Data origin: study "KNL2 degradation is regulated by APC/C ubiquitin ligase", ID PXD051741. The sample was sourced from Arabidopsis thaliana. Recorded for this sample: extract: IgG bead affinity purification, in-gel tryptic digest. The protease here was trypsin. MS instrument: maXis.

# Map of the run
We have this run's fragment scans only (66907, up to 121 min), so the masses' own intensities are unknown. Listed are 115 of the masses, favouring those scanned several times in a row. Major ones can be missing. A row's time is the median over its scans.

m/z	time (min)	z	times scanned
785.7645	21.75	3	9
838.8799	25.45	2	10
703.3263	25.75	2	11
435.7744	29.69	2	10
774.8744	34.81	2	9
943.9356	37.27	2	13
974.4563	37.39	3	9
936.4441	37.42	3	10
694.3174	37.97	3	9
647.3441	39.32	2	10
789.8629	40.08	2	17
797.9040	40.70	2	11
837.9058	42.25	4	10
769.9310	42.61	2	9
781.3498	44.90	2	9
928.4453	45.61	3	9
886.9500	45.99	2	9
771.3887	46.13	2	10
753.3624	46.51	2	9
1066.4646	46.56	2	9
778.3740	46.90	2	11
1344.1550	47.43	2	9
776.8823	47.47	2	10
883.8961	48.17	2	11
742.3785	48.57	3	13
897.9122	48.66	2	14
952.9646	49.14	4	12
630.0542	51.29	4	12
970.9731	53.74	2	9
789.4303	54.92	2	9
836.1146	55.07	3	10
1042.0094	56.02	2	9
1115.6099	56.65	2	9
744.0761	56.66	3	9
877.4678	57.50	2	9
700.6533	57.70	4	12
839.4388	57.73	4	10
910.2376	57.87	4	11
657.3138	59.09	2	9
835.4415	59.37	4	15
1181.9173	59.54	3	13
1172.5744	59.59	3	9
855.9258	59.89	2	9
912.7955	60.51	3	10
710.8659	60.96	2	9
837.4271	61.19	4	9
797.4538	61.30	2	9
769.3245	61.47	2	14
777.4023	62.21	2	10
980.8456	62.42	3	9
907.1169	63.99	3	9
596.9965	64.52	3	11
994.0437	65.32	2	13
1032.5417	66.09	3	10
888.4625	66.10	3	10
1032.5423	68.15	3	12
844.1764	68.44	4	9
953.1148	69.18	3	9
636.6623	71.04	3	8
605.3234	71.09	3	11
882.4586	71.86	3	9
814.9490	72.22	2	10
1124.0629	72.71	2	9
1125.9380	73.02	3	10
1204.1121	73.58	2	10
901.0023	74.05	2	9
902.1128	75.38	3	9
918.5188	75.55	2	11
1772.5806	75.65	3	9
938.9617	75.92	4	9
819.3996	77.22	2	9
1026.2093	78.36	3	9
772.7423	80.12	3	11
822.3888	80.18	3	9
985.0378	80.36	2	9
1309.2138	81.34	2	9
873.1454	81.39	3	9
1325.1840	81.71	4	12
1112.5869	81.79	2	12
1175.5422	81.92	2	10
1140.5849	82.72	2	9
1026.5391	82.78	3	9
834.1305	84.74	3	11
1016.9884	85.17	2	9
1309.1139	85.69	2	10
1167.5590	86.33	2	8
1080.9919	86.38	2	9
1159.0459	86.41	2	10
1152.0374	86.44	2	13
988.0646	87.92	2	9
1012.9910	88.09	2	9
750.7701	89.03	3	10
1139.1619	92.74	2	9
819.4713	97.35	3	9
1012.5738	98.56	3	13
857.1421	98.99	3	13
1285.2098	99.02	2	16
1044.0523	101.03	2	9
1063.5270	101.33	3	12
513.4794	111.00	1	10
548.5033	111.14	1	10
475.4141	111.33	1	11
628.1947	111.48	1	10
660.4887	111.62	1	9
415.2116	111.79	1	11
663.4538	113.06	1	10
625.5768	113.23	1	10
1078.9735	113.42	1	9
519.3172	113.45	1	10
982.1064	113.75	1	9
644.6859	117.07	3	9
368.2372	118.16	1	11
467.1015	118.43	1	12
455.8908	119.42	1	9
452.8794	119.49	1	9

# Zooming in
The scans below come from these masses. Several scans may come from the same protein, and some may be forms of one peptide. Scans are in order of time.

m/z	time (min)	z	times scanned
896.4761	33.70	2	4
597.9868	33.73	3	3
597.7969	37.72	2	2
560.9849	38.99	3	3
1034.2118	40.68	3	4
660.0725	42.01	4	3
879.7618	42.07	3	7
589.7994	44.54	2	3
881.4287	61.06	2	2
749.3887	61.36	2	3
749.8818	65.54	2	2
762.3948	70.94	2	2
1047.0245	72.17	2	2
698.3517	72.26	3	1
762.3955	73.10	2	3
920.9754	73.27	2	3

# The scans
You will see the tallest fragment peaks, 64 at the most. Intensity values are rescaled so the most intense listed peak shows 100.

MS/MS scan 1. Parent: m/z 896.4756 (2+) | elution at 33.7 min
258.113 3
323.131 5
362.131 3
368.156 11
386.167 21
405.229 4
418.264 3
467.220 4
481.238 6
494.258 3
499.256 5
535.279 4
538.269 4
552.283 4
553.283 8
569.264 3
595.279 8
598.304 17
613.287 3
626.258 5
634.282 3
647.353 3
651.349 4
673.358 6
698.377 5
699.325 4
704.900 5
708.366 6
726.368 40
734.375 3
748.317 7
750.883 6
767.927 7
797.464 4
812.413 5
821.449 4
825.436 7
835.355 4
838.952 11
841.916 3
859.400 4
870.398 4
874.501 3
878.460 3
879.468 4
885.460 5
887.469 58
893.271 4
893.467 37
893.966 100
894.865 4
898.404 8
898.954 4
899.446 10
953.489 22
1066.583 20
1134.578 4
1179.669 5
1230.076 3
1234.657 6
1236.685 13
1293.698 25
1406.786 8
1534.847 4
Rank 1: EQQIGGIIQVGAHGTGAR (very strong, 99%)
Marked peaks: 887.47 (p-H2O²⁺), 726.37 (b7), 1293.70 (y14), 953.49 (y10), 386.17 (b3), 1066.58 (b10), 598.30 (y6), 1236.69 (y13), 368.16 (b3-H2O), 595.28 (b6-H2O), 1406.79 (y15), 825.44 (y9), 767.93 (y16²⁺), 708.37 (b7-H2O), 481.24 (b4-H2O), 499.26 (b4), 1179.67 (y12), 1534.85 (y16), 821.45 (b8-H2O), 538.27 (b5-H2O), 647.35 (y14²⁺), 613.29 (b6), 258.11 (b2)

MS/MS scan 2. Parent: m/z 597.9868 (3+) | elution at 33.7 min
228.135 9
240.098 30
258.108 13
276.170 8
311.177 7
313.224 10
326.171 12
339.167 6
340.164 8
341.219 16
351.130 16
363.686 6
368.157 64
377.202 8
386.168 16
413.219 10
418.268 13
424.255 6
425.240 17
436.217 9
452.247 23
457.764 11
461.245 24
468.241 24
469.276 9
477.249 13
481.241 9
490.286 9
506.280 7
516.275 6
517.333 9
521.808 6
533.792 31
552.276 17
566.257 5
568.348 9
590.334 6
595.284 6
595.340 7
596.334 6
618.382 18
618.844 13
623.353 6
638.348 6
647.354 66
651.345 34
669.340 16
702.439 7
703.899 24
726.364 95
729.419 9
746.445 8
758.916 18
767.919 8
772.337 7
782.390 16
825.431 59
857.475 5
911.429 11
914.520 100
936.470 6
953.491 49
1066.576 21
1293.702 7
Same neutral mass as scan 1, in a different charge state and at about the same time. The peaks in common include that scan's b2, b3, y9, y10, y14, y14²⁺ and y16²⁺.
Rank 1: EQQIGGIIQVGAHGTGAR (very strong, 99%)
Marked peaks: 647.35 (y14²⁺), 368.16 (b3-H2O), 825.43 (y9), 953.49 (y10), 533.79 (y11²⁺), 240.10 (b2-H2O), 703.90 (y15²⁺), 468.24 (y10-H2O²⁺), 461.25 (y5), 758.92 (y16-H2O²⁺), 386.17 (b3), 669.34 (y7), 341.22 (internal-IQV), 258.11 (b2), 618.84 (y13²⁺), 477.25 (y10²⁺), 326.17 (y7-H2O²⁺), 413.22 (y9²⁺), 228.14 (internal-QV), 481.24 (b4-H2O), 767.92 (y16²⁺), 1293.70 (y14), 638.35 (y14-H2O²⁺), 936.47 (y10-NH3), 595.28 (b6-H2O), 363.69 (y8²⁺), 590.33 (y12²⁺)

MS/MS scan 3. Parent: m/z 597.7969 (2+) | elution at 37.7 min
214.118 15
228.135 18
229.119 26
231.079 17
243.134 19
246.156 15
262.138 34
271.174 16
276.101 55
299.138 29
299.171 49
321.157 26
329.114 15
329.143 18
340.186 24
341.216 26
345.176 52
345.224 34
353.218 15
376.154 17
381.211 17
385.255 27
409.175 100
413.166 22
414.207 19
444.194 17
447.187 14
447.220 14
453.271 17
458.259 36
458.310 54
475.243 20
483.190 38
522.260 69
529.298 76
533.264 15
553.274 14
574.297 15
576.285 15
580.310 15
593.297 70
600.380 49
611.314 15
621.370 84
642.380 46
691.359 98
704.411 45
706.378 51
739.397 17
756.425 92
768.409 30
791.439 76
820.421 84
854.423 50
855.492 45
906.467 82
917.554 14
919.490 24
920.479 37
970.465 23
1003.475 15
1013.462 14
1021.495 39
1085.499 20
Rank 1: SGMVNLALM(+15.99)DK (very strong, 99%)
Marked peaks: 409.18 (y3), 756.43 (y7-CH4SO), 820.42 (y7), 529.30 (y5-CH4SO), 593.30 (y5), 522.26 (y4), 276.10 (b3), 345.18 (y6-NH3²⁺), 706.38 (y6), 299.17 (internal-NLA), 642.38 (y6-CH4SO), 855.49 (y8-CH4SO), 458.26 (y4-CH4SO), 262.14 (y2), 768.41 (b8-H2O), 919.49 (y8), 376.15 (internal-LM(+15.99)D), 447.19 (internal-ALM(+15.99)D)

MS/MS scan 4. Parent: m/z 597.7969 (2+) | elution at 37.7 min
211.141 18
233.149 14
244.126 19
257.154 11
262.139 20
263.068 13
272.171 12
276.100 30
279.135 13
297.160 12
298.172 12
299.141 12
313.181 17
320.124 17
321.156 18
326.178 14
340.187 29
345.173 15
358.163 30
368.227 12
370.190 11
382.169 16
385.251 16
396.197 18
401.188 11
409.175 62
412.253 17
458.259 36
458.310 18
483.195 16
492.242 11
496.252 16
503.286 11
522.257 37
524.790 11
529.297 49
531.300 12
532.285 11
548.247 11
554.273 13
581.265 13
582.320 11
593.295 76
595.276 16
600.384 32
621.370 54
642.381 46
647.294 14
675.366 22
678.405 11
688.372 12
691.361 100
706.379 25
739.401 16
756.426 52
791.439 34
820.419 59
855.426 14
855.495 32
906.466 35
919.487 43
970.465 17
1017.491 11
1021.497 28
Same precursor as scan 3 and at about the same time. The peaks in common include scan 3's b3, y2, y3, y4, y5, y6, y7 and y8.
Rank 1: SGMVNLALM(+15.99)DK (very strong, 99%)
Marked peaks: 593.30 (y5), 409.18 (y3), 820.42 (y7), 756.43 (y7-CH4SO), 529.30 (y5-CH4SO), 642.38 (y6-CH4SO), 919.49 (y8), 522.26 (y4), 458.26 (y4-CH4SO), 855.50 (y8-CH4SO), 276.10 (b3), 706.38 (y6), 262.14 (y2), 244.13 (y2-H2O), 412.25 (internal-NLAL), 345.17 (y3-CH4SO), 554.27 (y10²⁺), 688.37 (y6-H2O)

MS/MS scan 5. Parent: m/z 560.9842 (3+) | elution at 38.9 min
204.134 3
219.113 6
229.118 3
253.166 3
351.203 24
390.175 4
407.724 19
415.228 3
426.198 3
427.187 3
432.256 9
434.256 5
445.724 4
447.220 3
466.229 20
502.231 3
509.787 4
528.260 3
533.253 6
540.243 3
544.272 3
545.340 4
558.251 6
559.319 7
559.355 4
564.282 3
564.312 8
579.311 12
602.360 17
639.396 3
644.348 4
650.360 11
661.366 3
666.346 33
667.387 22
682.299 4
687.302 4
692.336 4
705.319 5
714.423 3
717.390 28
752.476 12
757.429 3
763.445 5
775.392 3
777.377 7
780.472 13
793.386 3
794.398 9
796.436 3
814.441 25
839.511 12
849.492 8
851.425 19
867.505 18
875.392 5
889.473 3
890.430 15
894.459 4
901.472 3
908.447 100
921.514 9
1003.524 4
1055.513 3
Rank 1: IRPVGSGLSPN(+0.98)GIGLSR (strong, 90%)
Marked peaks: 717.39 (y7), 814.44 (y8), 667.39 (b7), 407.72 (y8²⁺), 867.51 (b9), 602.36 (y6), 780.47 (b8), 839.51 (a9), 752.48 (a8), 650.36 (b7-NH3), 432.26 (y4), 849.49 (b9-H2O), 763.45 (b8-NH3), 434.26 (b9²⁺), 545.34 (y5), 796.44 (y8-H2O), 901.47 (y9), 253.17 (b2-NH3), 639.40 (a7), 415.23 (y4-NH3)

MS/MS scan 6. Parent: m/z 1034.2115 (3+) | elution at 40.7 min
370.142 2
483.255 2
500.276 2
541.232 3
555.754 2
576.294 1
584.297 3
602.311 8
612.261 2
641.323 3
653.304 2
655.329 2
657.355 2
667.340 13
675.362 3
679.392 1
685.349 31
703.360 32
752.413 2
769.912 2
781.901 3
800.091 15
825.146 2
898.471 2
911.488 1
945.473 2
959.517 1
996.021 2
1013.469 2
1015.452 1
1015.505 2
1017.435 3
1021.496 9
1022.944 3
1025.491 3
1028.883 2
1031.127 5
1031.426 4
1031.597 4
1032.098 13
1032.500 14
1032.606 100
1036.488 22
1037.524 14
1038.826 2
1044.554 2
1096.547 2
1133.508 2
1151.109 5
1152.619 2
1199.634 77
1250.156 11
Rank 1: TTGQTLTPPPPPPPRPPPPPPATASEAQFR (weak, 60%)
Marked peaks: 1199.63 (y23²⁺), 703.36 (b7), 685.35 (b7-H2O), 1250.16 (y24²⁺), 602.31 (b6), 1151.11 (y22²⁺), 675.36 (a7), 584.30 (b6-H2O), 781.90 (y15²⁺), 769.91 (b15²⁺)

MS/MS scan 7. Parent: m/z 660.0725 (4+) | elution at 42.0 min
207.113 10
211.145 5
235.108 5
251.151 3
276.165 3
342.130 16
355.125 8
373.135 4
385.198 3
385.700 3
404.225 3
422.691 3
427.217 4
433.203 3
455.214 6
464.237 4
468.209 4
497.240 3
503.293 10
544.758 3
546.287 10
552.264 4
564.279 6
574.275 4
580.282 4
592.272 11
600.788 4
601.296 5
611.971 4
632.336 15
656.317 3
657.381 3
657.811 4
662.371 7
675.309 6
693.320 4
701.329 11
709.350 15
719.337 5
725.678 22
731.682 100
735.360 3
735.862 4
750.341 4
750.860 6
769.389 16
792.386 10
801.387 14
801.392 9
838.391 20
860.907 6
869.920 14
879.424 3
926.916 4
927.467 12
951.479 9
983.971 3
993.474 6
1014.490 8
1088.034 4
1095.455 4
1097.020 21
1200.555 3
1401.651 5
Rank 1: YAPLPEDLHTVSNWSGTHEVQTR (very strong, 99%)
Marked peaks: 731.68 (y19³⁺), 1097.02 (y19²⁺), 769.39 (y6), 342.13 (internal-PED), 632.34 (y5), 869.92 (y15²⁺), 801.39 (y14²⁺), 927.47 (y8), 701.33 (y12²⁺), 592.27 (y10-NH3²⁺), 207.11 (a2), 503.29 (y4), 792.39 (y14-H2O²⁺), 1014.49 (y9), 860.91 (y15-H2O²⁺), 750.86 (y13²⁺), 455.21 (internal-LPED), 235.11 (b2), 211.15 (internal-PL), 1401.65 (y12), 657.81 (y11²⁺), 600.79 (y10²⁺), 552.26 (internal-PLPED), 464.24 (y8²⁺), 580.28 (y15³⁺), 427.22 (y7-NH3²⁺), 693.32 (internal-PEDLHT), 656.32 (y17³⁺), 983.97 (y17²⁺), 276.17 (y2), 404.23 (y3), 385.20 (y6²⁺), 251.15 (internal-LH)

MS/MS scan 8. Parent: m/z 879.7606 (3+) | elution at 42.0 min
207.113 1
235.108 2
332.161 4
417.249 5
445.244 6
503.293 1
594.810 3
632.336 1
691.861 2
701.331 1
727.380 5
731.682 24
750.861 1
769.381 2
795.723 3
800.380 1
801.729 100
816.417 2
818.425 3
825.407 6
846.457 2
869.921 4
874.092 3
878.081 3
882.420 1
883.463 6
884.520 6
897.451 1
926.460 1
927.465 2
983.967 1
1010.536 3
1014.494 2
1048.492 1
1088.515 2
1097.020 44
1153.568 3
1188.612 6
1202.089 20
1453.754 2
The same neutral mass as scan 7, in a different charge state and at about the same time. Recurring here: that scan's y5, y8, y9, y12²⁺, y13²⁺, y15²⁺, y17²⁺ and y19²⁺.
Rank 1: YAPLPEDLHTVSNWSGTHEVQTR (very strong, 99%)
Marked peaks: 801.73 (y21³⁺), 1097.02 (y19²⁺), 1202.09 (y21²⁺), 825.41 (y22³⁺), 445.24 (b4), 417.25 (a4), 332.16 (b3), 869.92 (y15²⁺), 1153.57 (y20²⁺), 874.09 (p-NH3³⁺), 769.38 (y20³⁺), 1088.52 (y19-NH3²⁺), 927.47 (y8), 1014.49 (y9), 235.11 (b2), 701.33 (y12²⁺), 207.11 (a2), 983.97 (y17²⁺), 632.34 (y5), 750.86 (y13²⁺), 1048.49 (y18²⁺), 926.46 (y16²⁺), 503.29 (y4)

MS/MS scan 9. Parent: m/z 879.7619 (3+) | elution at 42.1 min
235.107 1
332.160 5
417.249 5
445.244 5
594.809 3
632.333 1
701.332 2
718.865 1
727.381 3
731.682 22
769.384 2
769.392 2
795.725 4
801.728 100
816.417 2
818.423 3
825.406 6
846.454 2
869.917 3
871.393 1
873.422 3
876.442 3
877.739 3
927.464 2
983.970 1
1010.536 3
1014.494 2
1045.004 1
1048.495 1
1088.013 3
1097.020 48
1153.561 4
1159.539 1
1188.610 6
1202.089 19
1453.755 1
The same neutral mass as scan 7, in a different charge state and at about the same time. Recurring here: that scan's y5, y6, y8, y9, y12²⁺, y15²⁺, y17²⁺ and y19²⁺.
Rank 1: YAPLPEDLHTVSNWSGTHEVQTR (very strong, 99%)
Marked peaks: 801.73 (y21³⁺), 1097.02 (y19²⁺), 1202.09 (y21²⁺), 825.41 (y22³⁺), 417.25 (a4), 445.24 (b4), 332.16 (b3), 1153.56 (y20²⁺), 869.92 (y15²⁺), 1088.01 (y19-H2O²⁺), 769.39 (y6), 927.46 (y8), 1014.49 (y9), 701.33 (y12²⁺), 983.97 (y17²⁺), 632.33 (y5), 235.11 (b2), 1048.50 (y18²⁺)

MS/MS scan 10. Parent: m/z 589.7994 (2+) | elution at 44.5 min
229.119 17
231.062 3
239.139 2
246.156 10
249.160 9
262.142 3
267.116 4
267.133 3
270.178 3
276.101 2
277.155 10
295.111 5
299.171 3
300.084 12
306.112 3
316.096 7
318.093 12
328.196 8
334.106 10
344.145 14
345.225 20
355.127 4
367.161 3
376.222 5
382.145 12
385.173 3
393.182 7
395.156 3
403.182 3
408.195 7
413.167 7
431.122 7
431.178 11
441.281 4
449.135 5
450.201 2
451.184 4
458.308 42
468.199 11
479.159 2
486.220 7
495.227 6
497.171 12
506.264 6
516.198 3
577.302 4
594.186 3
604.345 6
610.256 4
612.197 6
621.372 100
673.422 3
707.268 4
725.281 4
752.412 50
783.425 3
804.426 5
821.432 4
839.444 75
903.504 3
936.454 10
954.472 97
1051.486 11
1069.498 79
Against scan 3, the neutral mass is about 16.00 Da lighter. Recurring here: scan 3's b3 and y2. Moved by the same mass: that scan's y3 to 393.18, y4 to 506.26, y5 to 577.30, y7 to 804.43, y8 to 903.50.
Rank 1: SGMVNLALMDK (strong, 90%)
Marked peaks: 393.18 (y3), 506.26 (y4), 804.43 (y7), 577.30 (y5), 903.50 (y8), 262.14 (y2), 276.10 (b3)

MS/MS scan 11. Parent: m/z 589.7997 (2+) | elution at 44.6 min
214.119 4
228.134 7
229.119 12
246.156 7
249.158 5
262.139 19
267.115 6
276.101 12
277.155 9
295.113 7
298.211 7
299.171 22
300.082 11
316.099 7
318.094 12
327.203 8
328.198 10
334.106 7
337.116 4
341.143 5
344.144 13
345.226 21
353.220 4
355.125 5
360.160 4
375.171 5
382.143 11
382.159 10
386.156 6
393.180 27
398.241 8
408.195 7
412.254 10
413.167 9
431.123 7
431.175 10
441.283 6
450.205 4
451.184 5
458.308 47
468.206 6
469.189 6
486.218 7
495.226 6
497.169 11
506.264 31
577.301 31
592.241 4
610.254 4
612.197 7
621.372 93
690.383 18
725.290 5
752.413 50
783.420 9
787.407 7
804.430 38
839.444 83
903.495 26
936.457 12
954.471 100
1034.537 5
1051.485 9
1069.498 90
Same precursor as scan 10 and at about the same time. Shared peaks include that scan's b3, y2, y3, y4, y5, y7 and y8.
Rank 1: SGMVNLALMDK (very strong, 99%)
Marked peaks: 804.43 (y7), 577.30 (y5), 506.26 (y4), 393.18 (y3), 903.50 (y8), 299.17 (internal-NLA), 262.14 (y2), 690.38 (y6), 276.10 (b3), 412.25 (internal-NLAL), 327.20 (internal-VNL), 398.24 (internal-VNLA), 298.21 (internal-LAL), 787.41 (y7-NH3), 375.17 (b4), 1034.54 (y9), 360.16 (internal-LMD)

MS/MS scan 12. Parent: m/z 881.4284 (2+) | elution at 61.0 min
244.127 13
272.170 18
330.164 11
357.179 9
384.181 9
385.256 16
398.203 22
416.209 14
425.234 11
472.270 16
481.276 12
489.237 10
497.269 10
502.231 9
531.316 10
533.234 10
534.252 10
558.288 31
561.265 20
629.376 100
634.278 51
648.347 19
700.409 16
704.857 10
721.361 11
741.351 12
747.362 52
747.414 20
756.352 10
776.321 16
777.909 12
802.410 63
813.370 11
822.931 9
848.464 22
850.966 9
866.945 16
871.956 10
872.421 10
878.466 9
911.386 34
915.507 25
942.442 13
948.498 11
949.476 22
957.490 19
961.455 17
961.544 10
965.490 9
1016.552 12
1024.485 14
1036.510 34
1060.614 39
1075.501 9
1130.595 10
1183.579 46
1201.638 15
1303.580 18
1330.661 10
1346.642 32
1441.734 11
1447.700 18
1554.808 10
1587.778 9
Rank 1: SGVATYFSFPFPENAK (very strong, 99%)
Marked peaks: 802.41 (y7), 1183.58 (y10), 1036.51 (y9), 1346.64 (y11), 558.29 (y5), 949.48 (y8), 398.20 (b5-H2O), 561.27 (b6-H2O), 1447.70 (y12), 416.21 (b5), 942.44 (b9-H2O), 244.13 (b3), 813.37 (b8), 872.42 (p-H2O²⁺)

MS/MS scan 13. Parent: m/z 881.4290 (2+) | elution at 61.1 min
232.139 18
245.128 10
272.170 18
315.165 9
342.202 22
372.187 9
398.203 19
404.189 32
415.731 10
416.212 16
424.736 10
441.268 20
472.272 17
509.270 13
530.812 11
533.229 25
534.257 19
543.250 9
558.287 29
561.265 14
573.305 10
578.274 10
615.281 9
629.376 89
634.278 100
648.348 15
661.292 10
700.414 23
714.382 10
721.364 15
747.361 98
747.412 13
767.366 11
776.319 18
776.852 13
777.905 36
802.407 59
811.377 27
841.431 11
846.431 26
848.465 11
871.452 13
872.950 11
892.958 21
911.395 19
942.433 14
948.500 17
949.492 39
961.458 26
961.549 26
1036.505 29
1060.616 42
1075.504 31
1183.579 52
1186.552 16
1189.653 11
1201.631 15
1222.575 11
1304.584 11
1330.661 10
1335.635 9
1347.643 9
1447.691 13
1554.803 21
Same precursor as scan 12 and at about the same time. Shared peaks include that scan's b5, y5, y7, y8, y9, y10 and y12.
Rank 1: SGVATYFSFPFPENAK (strong, 90%)
Marked peaks: 802.41 (y7), 1183.58 (y10), 949.49 (y8), 558.29 (y5), 1036.51 (y9), 398.20 (b5-H2O), 1186.55 (b11-H2O), 416.21 (b5), 942.43 (b9-H2O), 561.27 (b6-H2O), 1447.69 (y12), 315.17 (b4)

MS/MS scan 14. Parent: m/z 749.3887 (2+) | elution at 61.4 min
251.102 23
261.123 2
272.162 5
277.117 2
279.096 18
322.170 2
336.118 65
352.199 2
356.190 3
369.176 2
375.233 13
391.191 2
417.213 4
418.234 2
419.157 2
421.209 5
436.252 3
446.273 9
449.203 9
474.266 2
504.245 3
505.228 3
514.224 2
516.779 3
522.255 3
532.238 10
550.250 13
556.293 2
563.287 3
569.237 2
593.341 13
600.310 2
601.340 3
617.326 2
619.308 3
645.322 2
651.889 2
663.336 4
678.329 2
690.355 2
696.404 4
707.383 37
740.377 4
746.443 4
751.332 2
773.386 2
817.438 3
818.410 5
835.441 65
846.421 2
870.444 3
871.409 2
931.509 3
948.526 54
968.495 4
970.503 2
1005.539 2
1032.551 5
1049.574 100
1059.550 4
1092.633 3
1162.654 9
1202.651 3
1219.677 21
Rank 1: DYGLTLQNFASIR (very strong, 99%)
Marked peaks: 1049.57 (y9), 835.44 (y7), 336.12 (b3), 948.53 (y8), 707.38 (y6), 251.10 (a2), 1219.68 (y11), 279.10 (b2), 550.25 (b5), 375.23 (y3), 593.34 (y5), 532.24 (b5-H2O), 1162.65 (y10), 446.27 (y4), 449.20 (b4), 1032.55 (y9-NH3), 818.41 (y7-NH3), 272.16 (internal-GLT), 421.21 (a4), 740.38 (p-H2O²⁺), 663.34 (b6), 522.26 (a5), 356.19 (internal-LQN), 817.44 (y7-H2O), 1202.65 (y11-NH3), 516.78 (y9-NH3²⁺), 601.34 (y11-H2O²⁺), 773.39 (b7-H2O), 690.36 (y6-NH3), 645.32 (b6-H2O)

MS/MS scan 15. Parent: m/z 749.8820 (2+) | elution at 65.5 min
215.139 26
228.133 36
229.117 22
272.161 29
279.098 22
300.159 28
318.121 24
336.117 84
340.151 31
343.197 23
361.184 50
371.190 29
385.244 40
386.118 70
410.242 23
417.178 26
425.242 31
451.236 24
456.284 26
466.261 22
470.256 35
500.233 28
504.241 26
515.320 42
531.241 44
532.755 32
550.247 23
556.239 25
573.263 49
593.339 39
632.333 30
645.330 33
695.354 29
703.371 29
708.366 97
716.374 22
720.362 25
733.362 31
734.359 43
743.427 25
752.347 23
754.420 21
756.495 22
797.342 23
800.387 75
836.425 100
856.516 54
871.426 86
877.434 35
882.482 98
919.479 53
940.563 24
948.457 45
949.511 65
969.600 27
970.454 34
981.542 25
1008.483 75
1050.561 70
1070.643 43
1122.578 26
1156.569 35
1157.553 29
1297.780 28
Against scan 14, this peptide measures about 0.99 Da heavier. Recurring here: scan 14's b2, b3, b5 and y5. Shifted by that mass: that scan's y6 to 708.37, y7 to 836.43, y8 to 949.51, y9 to 1050.56.
Rank 1: DYGLTLQN(+0.98)FASIR (very strong, 99%)
Marked peaks: 836.43 (y7), 708.37 (y6), 336.12 (b3), 1050.56 (y9), 949.51 (y8), 385.24 (internal-GLTL), 593.34 (y5), 645.33 (b6-H2O), 272.16 (internal-GLT), 504.24 (internal-LQN(+0.98)F), 456.28 (internal-LTLQ), 343.20 (internal-TLQ), 550.25 (b5), 279.10 (b2), 466.26 (y8-H2O²⁺)

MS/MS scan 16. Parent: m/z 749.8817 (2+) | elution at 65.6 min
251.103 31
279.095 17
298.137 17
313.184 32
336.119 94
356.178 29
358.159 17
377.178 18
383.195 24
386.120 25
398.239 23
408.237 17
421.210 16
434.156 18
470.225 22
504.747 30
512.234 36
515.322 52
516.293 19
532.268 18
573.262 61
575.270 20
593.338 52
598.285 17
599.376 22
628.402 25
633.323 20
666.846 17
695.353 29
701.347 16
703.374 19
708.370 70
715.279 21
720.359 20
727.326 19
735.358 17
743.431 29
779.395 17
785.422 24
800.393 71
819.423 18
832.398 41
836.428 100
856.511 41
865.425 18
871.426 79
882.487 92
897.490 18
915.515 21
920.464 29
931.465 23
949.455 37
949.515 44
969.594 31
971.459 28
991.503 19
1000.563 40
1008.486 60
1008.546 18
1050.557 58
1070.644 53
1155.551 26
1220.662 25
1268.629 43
Same precursor as scan 15 and at about the same time. Shared peaks include scan 15's b2, b3, y5, y6, y7, y8 and y9.
Rank 1: DYGLTLQN(+0.98)FASIR (very strong, 99%)
Marked peaks: 836.43 (y7), 336.12 (b3), 708.37 (y6), 1050.56 (y9), 593.34 (y5), 949.52 (y8), 251.10 (a2), 1220.66 (y11), 279.10 (b2)

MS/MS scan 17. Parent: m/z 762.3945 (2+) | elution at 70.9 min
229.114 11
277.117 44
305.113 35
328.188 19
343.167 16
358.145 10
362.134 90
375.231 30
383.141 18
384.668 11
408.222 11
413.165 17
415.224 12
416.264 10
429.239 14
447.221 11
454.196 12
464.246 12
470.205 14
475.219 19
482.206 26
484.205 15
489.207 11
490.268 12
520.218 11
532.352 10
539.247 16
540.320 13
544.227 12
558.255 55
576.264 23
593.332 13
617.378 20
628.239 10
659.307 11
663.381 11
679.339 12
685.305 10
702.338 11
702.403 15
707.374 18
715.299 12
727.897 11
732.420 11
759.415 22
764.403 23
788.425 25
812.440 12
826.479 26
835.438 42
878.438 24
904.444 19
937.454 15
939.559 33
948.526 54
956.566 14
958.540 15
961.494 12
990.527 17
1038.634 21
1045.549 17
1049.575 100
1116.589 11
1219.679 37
Compared with scan 14, this peptide measures about 26.01 Da heavier. Shared peaks include scan 14's y3, y5, y6, y7, y8, y9 and y11. Shifted by that mass: scan 14's b2 to 305.11, b3 to 362.13, b4 to 475.22, b5 to 576.26.
Rank 1: (+26.02)-DYGLTLQNFASIR (strong, 90%)
Marked peaks: 1049.58 (y9), 362.13 (b3), 558.26 (b5-H2O), 948.53 (y8), 277.12 (a2), 835.44 (y7), 1219.68 (y11), 305.11 (b2), 375.23 (y3), 576.26 (b5), 475.22 (b4), 707.37 (y6), 429.24 (y4-NH3), 593.33 (y5), 447.22 (a4)

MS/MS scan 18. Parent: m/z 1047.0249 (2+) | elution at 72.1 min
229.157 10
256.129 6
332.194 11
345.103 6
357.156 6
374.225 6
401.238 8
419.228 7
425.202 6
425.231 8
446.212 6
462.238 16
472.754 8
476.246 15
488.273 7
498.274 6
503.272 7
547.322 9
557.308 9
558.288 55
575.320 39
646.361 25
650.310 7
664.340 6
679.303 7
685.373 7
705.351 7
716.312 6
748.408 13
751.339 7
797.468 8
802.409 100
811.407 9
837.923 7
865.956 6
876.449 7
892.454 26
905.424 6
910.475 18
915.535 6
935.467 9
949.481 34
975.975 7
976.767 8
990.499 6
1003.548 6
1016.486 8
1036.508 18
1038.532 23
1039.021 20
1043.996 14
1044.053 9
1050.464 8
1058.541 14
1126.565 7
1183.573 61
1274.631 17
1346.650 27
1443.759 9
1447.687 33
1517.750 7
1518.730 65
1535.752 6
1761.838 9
Against scan 13, this peptide measures about 331.19 Da heavier. The peaks in common include scan 13's y5, y7, y8, y9, y10 and y12. Moved by the same mass: scan 13's b4 to 646.36 (b7 here).
Rank 1: AIFSGVATYFSFPFPENAK (very strong, 99%)
Marked peaks: 802.41 (y7), 1518.73 (y13), 1183.57 (y10), 558.29 (y5), 575.32 (b6), 949.48 (y8), 1447.69 (y12), 1346.65 (y11), 892.45 (b9-H2O), 646.36 (b7), 1036.51 (y9), 910.48 (b9), 476.25 (b5), 332.19 (b3), 557.31 (b6-H2O), 547.32 (a6), 1761.84 (b16), 1517.75 (b14-H2O), 1126.57 (b11-H2O), 751.34 (y13-NH3²⁺), 705.35 (y6), 837.92 (y15²⁺), 419.23 (b4), 1535.75 (b14)

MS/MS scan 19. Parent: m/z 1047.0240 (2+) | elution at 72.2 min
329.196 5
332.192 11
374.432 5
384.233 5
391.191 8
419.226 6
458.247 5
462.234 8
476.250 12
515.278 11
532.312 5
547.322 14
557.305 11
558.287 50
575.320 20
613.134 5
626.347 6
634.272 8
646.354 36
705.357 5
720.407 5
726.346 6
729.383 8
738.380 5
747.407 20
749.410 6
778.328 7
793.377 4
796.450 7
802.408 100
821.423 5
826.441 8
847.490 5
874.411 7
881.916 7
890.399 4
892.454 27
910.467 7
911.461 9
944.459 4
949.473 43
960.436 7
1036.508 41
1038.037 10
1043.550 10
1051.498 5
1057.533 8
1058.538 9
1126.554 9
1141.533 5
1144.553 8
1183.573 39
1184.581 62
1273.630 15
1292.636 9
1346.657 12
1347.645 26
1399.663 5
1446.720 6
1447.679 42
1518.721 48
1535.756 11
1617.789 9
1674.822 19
The same precursor as scan 18 and at about the same time. Shared peaks include that scan's y6, y7, y8, y9, y10, y11, y12 and y13.
Rank 1: AIFSGVATYFSFPFPENAK (very strong, 99%)
Marked peaks: 802.41 (y7), 558.29 (y5), 1518.72 (y13), 949.47 (y8), 1447.68 (y12), 1036.51 (y9), 1183.57 (y10), 646.35 (b7), 892.45 (b9-H2O), 747.41 (b8), 575.32 (b6), 1674.82 (y15), 1273.63 (b12-H2O), 547.32 (a6), 1346.66 (y11), 476.25 (b5), 557.31 (b6-H2O), 1535.76 (b14), 332.19 (b3), 1617.79 (y14), 1058.54 (b10 isotope), 1126.55 (b11-H2O), 1057.53 (b10), 729.38 (b8-H2O), 1144.55 (b11), 910.47 (b9), 419.23 (b4), 705.36 (y6)

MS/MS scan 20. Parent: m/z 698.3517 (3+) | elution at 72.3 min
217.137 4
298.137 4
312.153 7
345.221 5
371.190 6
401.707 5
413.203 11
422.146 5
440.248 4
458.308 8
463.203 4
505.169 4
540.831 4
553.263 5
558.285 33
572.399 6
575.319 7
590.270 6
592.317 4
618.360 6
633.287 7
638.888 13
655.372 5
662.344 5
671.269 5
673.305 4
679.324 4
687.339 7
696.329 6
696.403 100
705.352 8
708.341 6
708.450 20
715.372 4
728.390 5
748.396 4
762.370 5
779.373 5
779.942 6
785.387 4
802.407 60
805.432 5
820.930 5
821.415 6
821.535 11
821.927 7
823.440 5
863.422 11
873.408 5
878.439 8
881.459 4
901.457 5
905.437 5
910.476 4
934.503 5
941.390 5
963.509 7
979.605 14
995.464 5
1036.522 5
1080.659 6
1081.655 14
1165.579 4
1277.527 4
Same neutral mass as scan 19, in a different charge state and at about the same time. Shared peaks include scan 19's b6, b9, y5, y6, y7 and y9.
Rank 1: AIFSGVATYFSFPFPENAK (strong, 90%)
Marked peaks: 802.41 (y7), 558.29 (y5), 705.35 (y6), 687.34 (y6-H2O), 575.32 (b6), 401.71 (y7²⁺), 1036.52 (y9), 910.48 (b9), 785.39 (y7-NH3), 1165.58 (y10-H2O)

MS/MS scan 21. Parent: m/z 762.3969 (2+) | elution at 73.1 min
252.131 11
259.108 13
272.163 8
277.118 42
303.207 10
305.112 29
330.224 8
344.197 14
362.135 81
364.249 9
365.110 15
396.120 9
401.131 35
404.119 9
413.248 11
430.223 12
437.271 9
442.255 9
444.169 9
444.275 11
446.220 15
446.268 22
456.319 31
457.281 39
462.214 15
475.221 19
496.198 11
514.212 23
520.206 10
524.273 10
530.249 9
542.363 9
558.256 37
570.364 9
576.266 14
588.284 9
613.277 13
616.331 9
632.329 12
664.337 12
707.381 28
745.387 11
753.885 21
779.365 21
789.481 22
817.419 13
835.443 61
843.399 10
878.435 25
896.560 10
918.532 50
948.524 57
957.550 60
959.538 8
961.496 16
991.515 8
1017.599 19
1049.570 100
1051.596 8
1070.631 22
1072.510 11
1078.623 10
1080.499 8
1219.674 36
Same precursor as scan 17, but 2 min later. The peaks in common include that scan's b3, b4, b5, y6, y7, y8, y9 and y11.
Rank 1: (+26.02)-DYGLTLQNFASIR (strong, 85%)
Marked peaks: 1049.57 (y9), 362.14 (b3), 835.44 (y7), 948.52 (y8), 277.12 (a2), 558.26 (b5-H2O), 1219.67 (y11), 305.11 (b2), 707.38 (y6), 446.27 (y4), 753.89 (p-NH3²⁺), 475.22 (b4), 576.27 (b5)

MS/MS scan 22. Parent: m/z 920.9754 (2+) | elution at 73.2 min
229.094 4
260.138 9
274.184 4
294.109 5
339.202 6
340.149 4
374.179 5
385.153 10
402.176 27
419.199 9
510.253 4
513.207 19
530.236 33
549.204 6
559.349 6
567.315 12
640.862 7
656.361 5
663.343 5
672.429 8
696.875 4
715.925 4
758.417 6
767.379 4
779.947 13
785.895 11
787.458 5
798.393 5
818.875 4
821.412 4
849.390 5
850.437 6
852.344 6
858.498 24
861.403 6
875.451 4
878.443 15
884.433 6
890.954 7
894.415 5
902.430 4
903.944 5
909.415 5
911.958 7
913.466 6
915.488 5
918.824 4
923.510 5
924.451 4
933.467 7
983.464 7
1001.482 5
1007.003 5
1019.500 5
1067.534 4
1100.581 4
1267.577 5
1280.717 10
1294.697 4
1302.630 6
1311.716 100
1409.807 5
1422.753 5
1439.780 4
Rank 1: (+26.02)-NFNQPENLADLEALVK (very weak, 35%)
Marked peaks: 1311.72 (y12), 530.24 (b4), 402.18 (b3), 858.50 (y8), 513.21 (b4-NH3), 385.15 (b3-NH3), 260.14 (a2), 672.43 (y6), 911.96 (p-H2O²⁺), 983.46 (b8), 559.35 (y5), 1422.75 (y13-NH3), 374.18 (a3), 787.46 (y7), 656.36 (y12²⁺), 1294.70 (y12-NH3), 1439.78 (y13)

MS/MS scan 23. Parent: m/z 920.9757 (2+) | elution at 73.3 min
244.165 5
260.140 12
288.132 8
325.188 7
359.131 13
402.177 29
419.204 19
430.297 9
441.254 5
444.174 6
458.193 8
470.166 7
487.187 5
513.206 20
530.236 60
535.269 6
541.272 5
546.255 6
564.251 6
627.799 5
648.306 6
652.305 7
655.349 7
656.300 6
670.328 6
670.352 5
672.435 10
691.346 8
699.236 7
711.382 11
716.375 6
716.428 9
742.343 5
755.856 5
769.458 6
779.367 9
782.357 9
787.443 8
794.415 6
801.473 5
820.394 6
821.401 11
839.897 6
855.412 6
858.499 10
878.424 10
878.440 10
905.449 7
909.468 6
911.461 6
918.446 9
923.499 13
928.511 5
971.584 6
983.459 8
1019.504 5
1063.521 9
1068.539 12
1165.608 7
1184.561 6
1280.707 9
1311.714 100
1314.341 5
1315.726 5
Rank 1: (+26.02)-NFNQPENLADLEALVK (strong, 90%)
Marked peaks: 1311.71 (y12), 530.24 (b4), 402.18 (b3), 513.21 (b4-NH3), 260.14 (a2), 711.38 (y13-H2O²⁺), 858.50 (y8), 672.44 (y6), 430.30 (y4), 983.46 (b8), 787.44 (y7), 288.13 (b2), 769.46 (y7-H2O), 971.58 (y9)

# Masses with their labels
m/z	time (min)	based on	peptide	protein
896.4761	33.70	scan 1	EQQIGGIIQVGAHGTGAR	GLDH
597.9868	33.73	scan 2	EQQIGGIIQVGAHGTGAR	GLDH
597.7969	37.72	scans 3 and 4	SGMVNLALM(+15.99)DK	GLDH
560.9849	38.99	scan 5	IRPVGSGLSPN(+0.98)GIGLSR	GLDH
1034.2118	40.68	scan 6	TTGQTLTPPPPPPPRPPPPPPATASEAQFR (uncertain)	GLDH, if the peptide is right
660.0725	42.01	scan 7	YAPLPEDLHTVSNWSGTHEVQTR	GLDH
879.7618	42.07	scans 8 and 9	YAPLPEDLHTVSNWSGTHEVQTR	GLDH
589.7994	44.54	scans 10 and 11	SGMVNLALMDK	GLDH
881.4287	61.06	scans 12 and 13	SGVATYFSFPFPENAK	GLDH
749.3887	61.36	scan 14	DYGLTLQNFASIR	GLDH
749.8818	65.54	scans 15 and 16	DYGLTLQN(+0.98)FASIR	GLDH
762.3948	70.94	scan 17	(+26.02)-DYGLTLQNFASIR	GLDH
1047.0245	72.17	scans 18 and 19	AIFSGVATYFSFPFPENAK	GLDH
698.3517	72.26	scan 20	AIFSGVATYFSFPFPENAK	GLDH
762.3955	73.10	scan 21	(+26.02)-DYGLTLQNFASIR	GLDH
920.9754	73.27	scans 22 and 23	(+26.02)-NFNQPENLADLEALVK	GLDH

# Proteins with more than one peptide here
- Scans 1, 2, 3, 4, 5, 7, 8, 9, 10, 11, 12, 13, 14, 15, 16, 17, 18, 19, 20, 21 and 23: 8 peptides of L-galactono-1,4-lactone dehydrogenase, mitochondrial (GLDH, Q9SU56). These scans cover residues 75-93, 102-140, 149-176 and 204-234 of its 610 residues. Scans 6 and 22 may belong here too.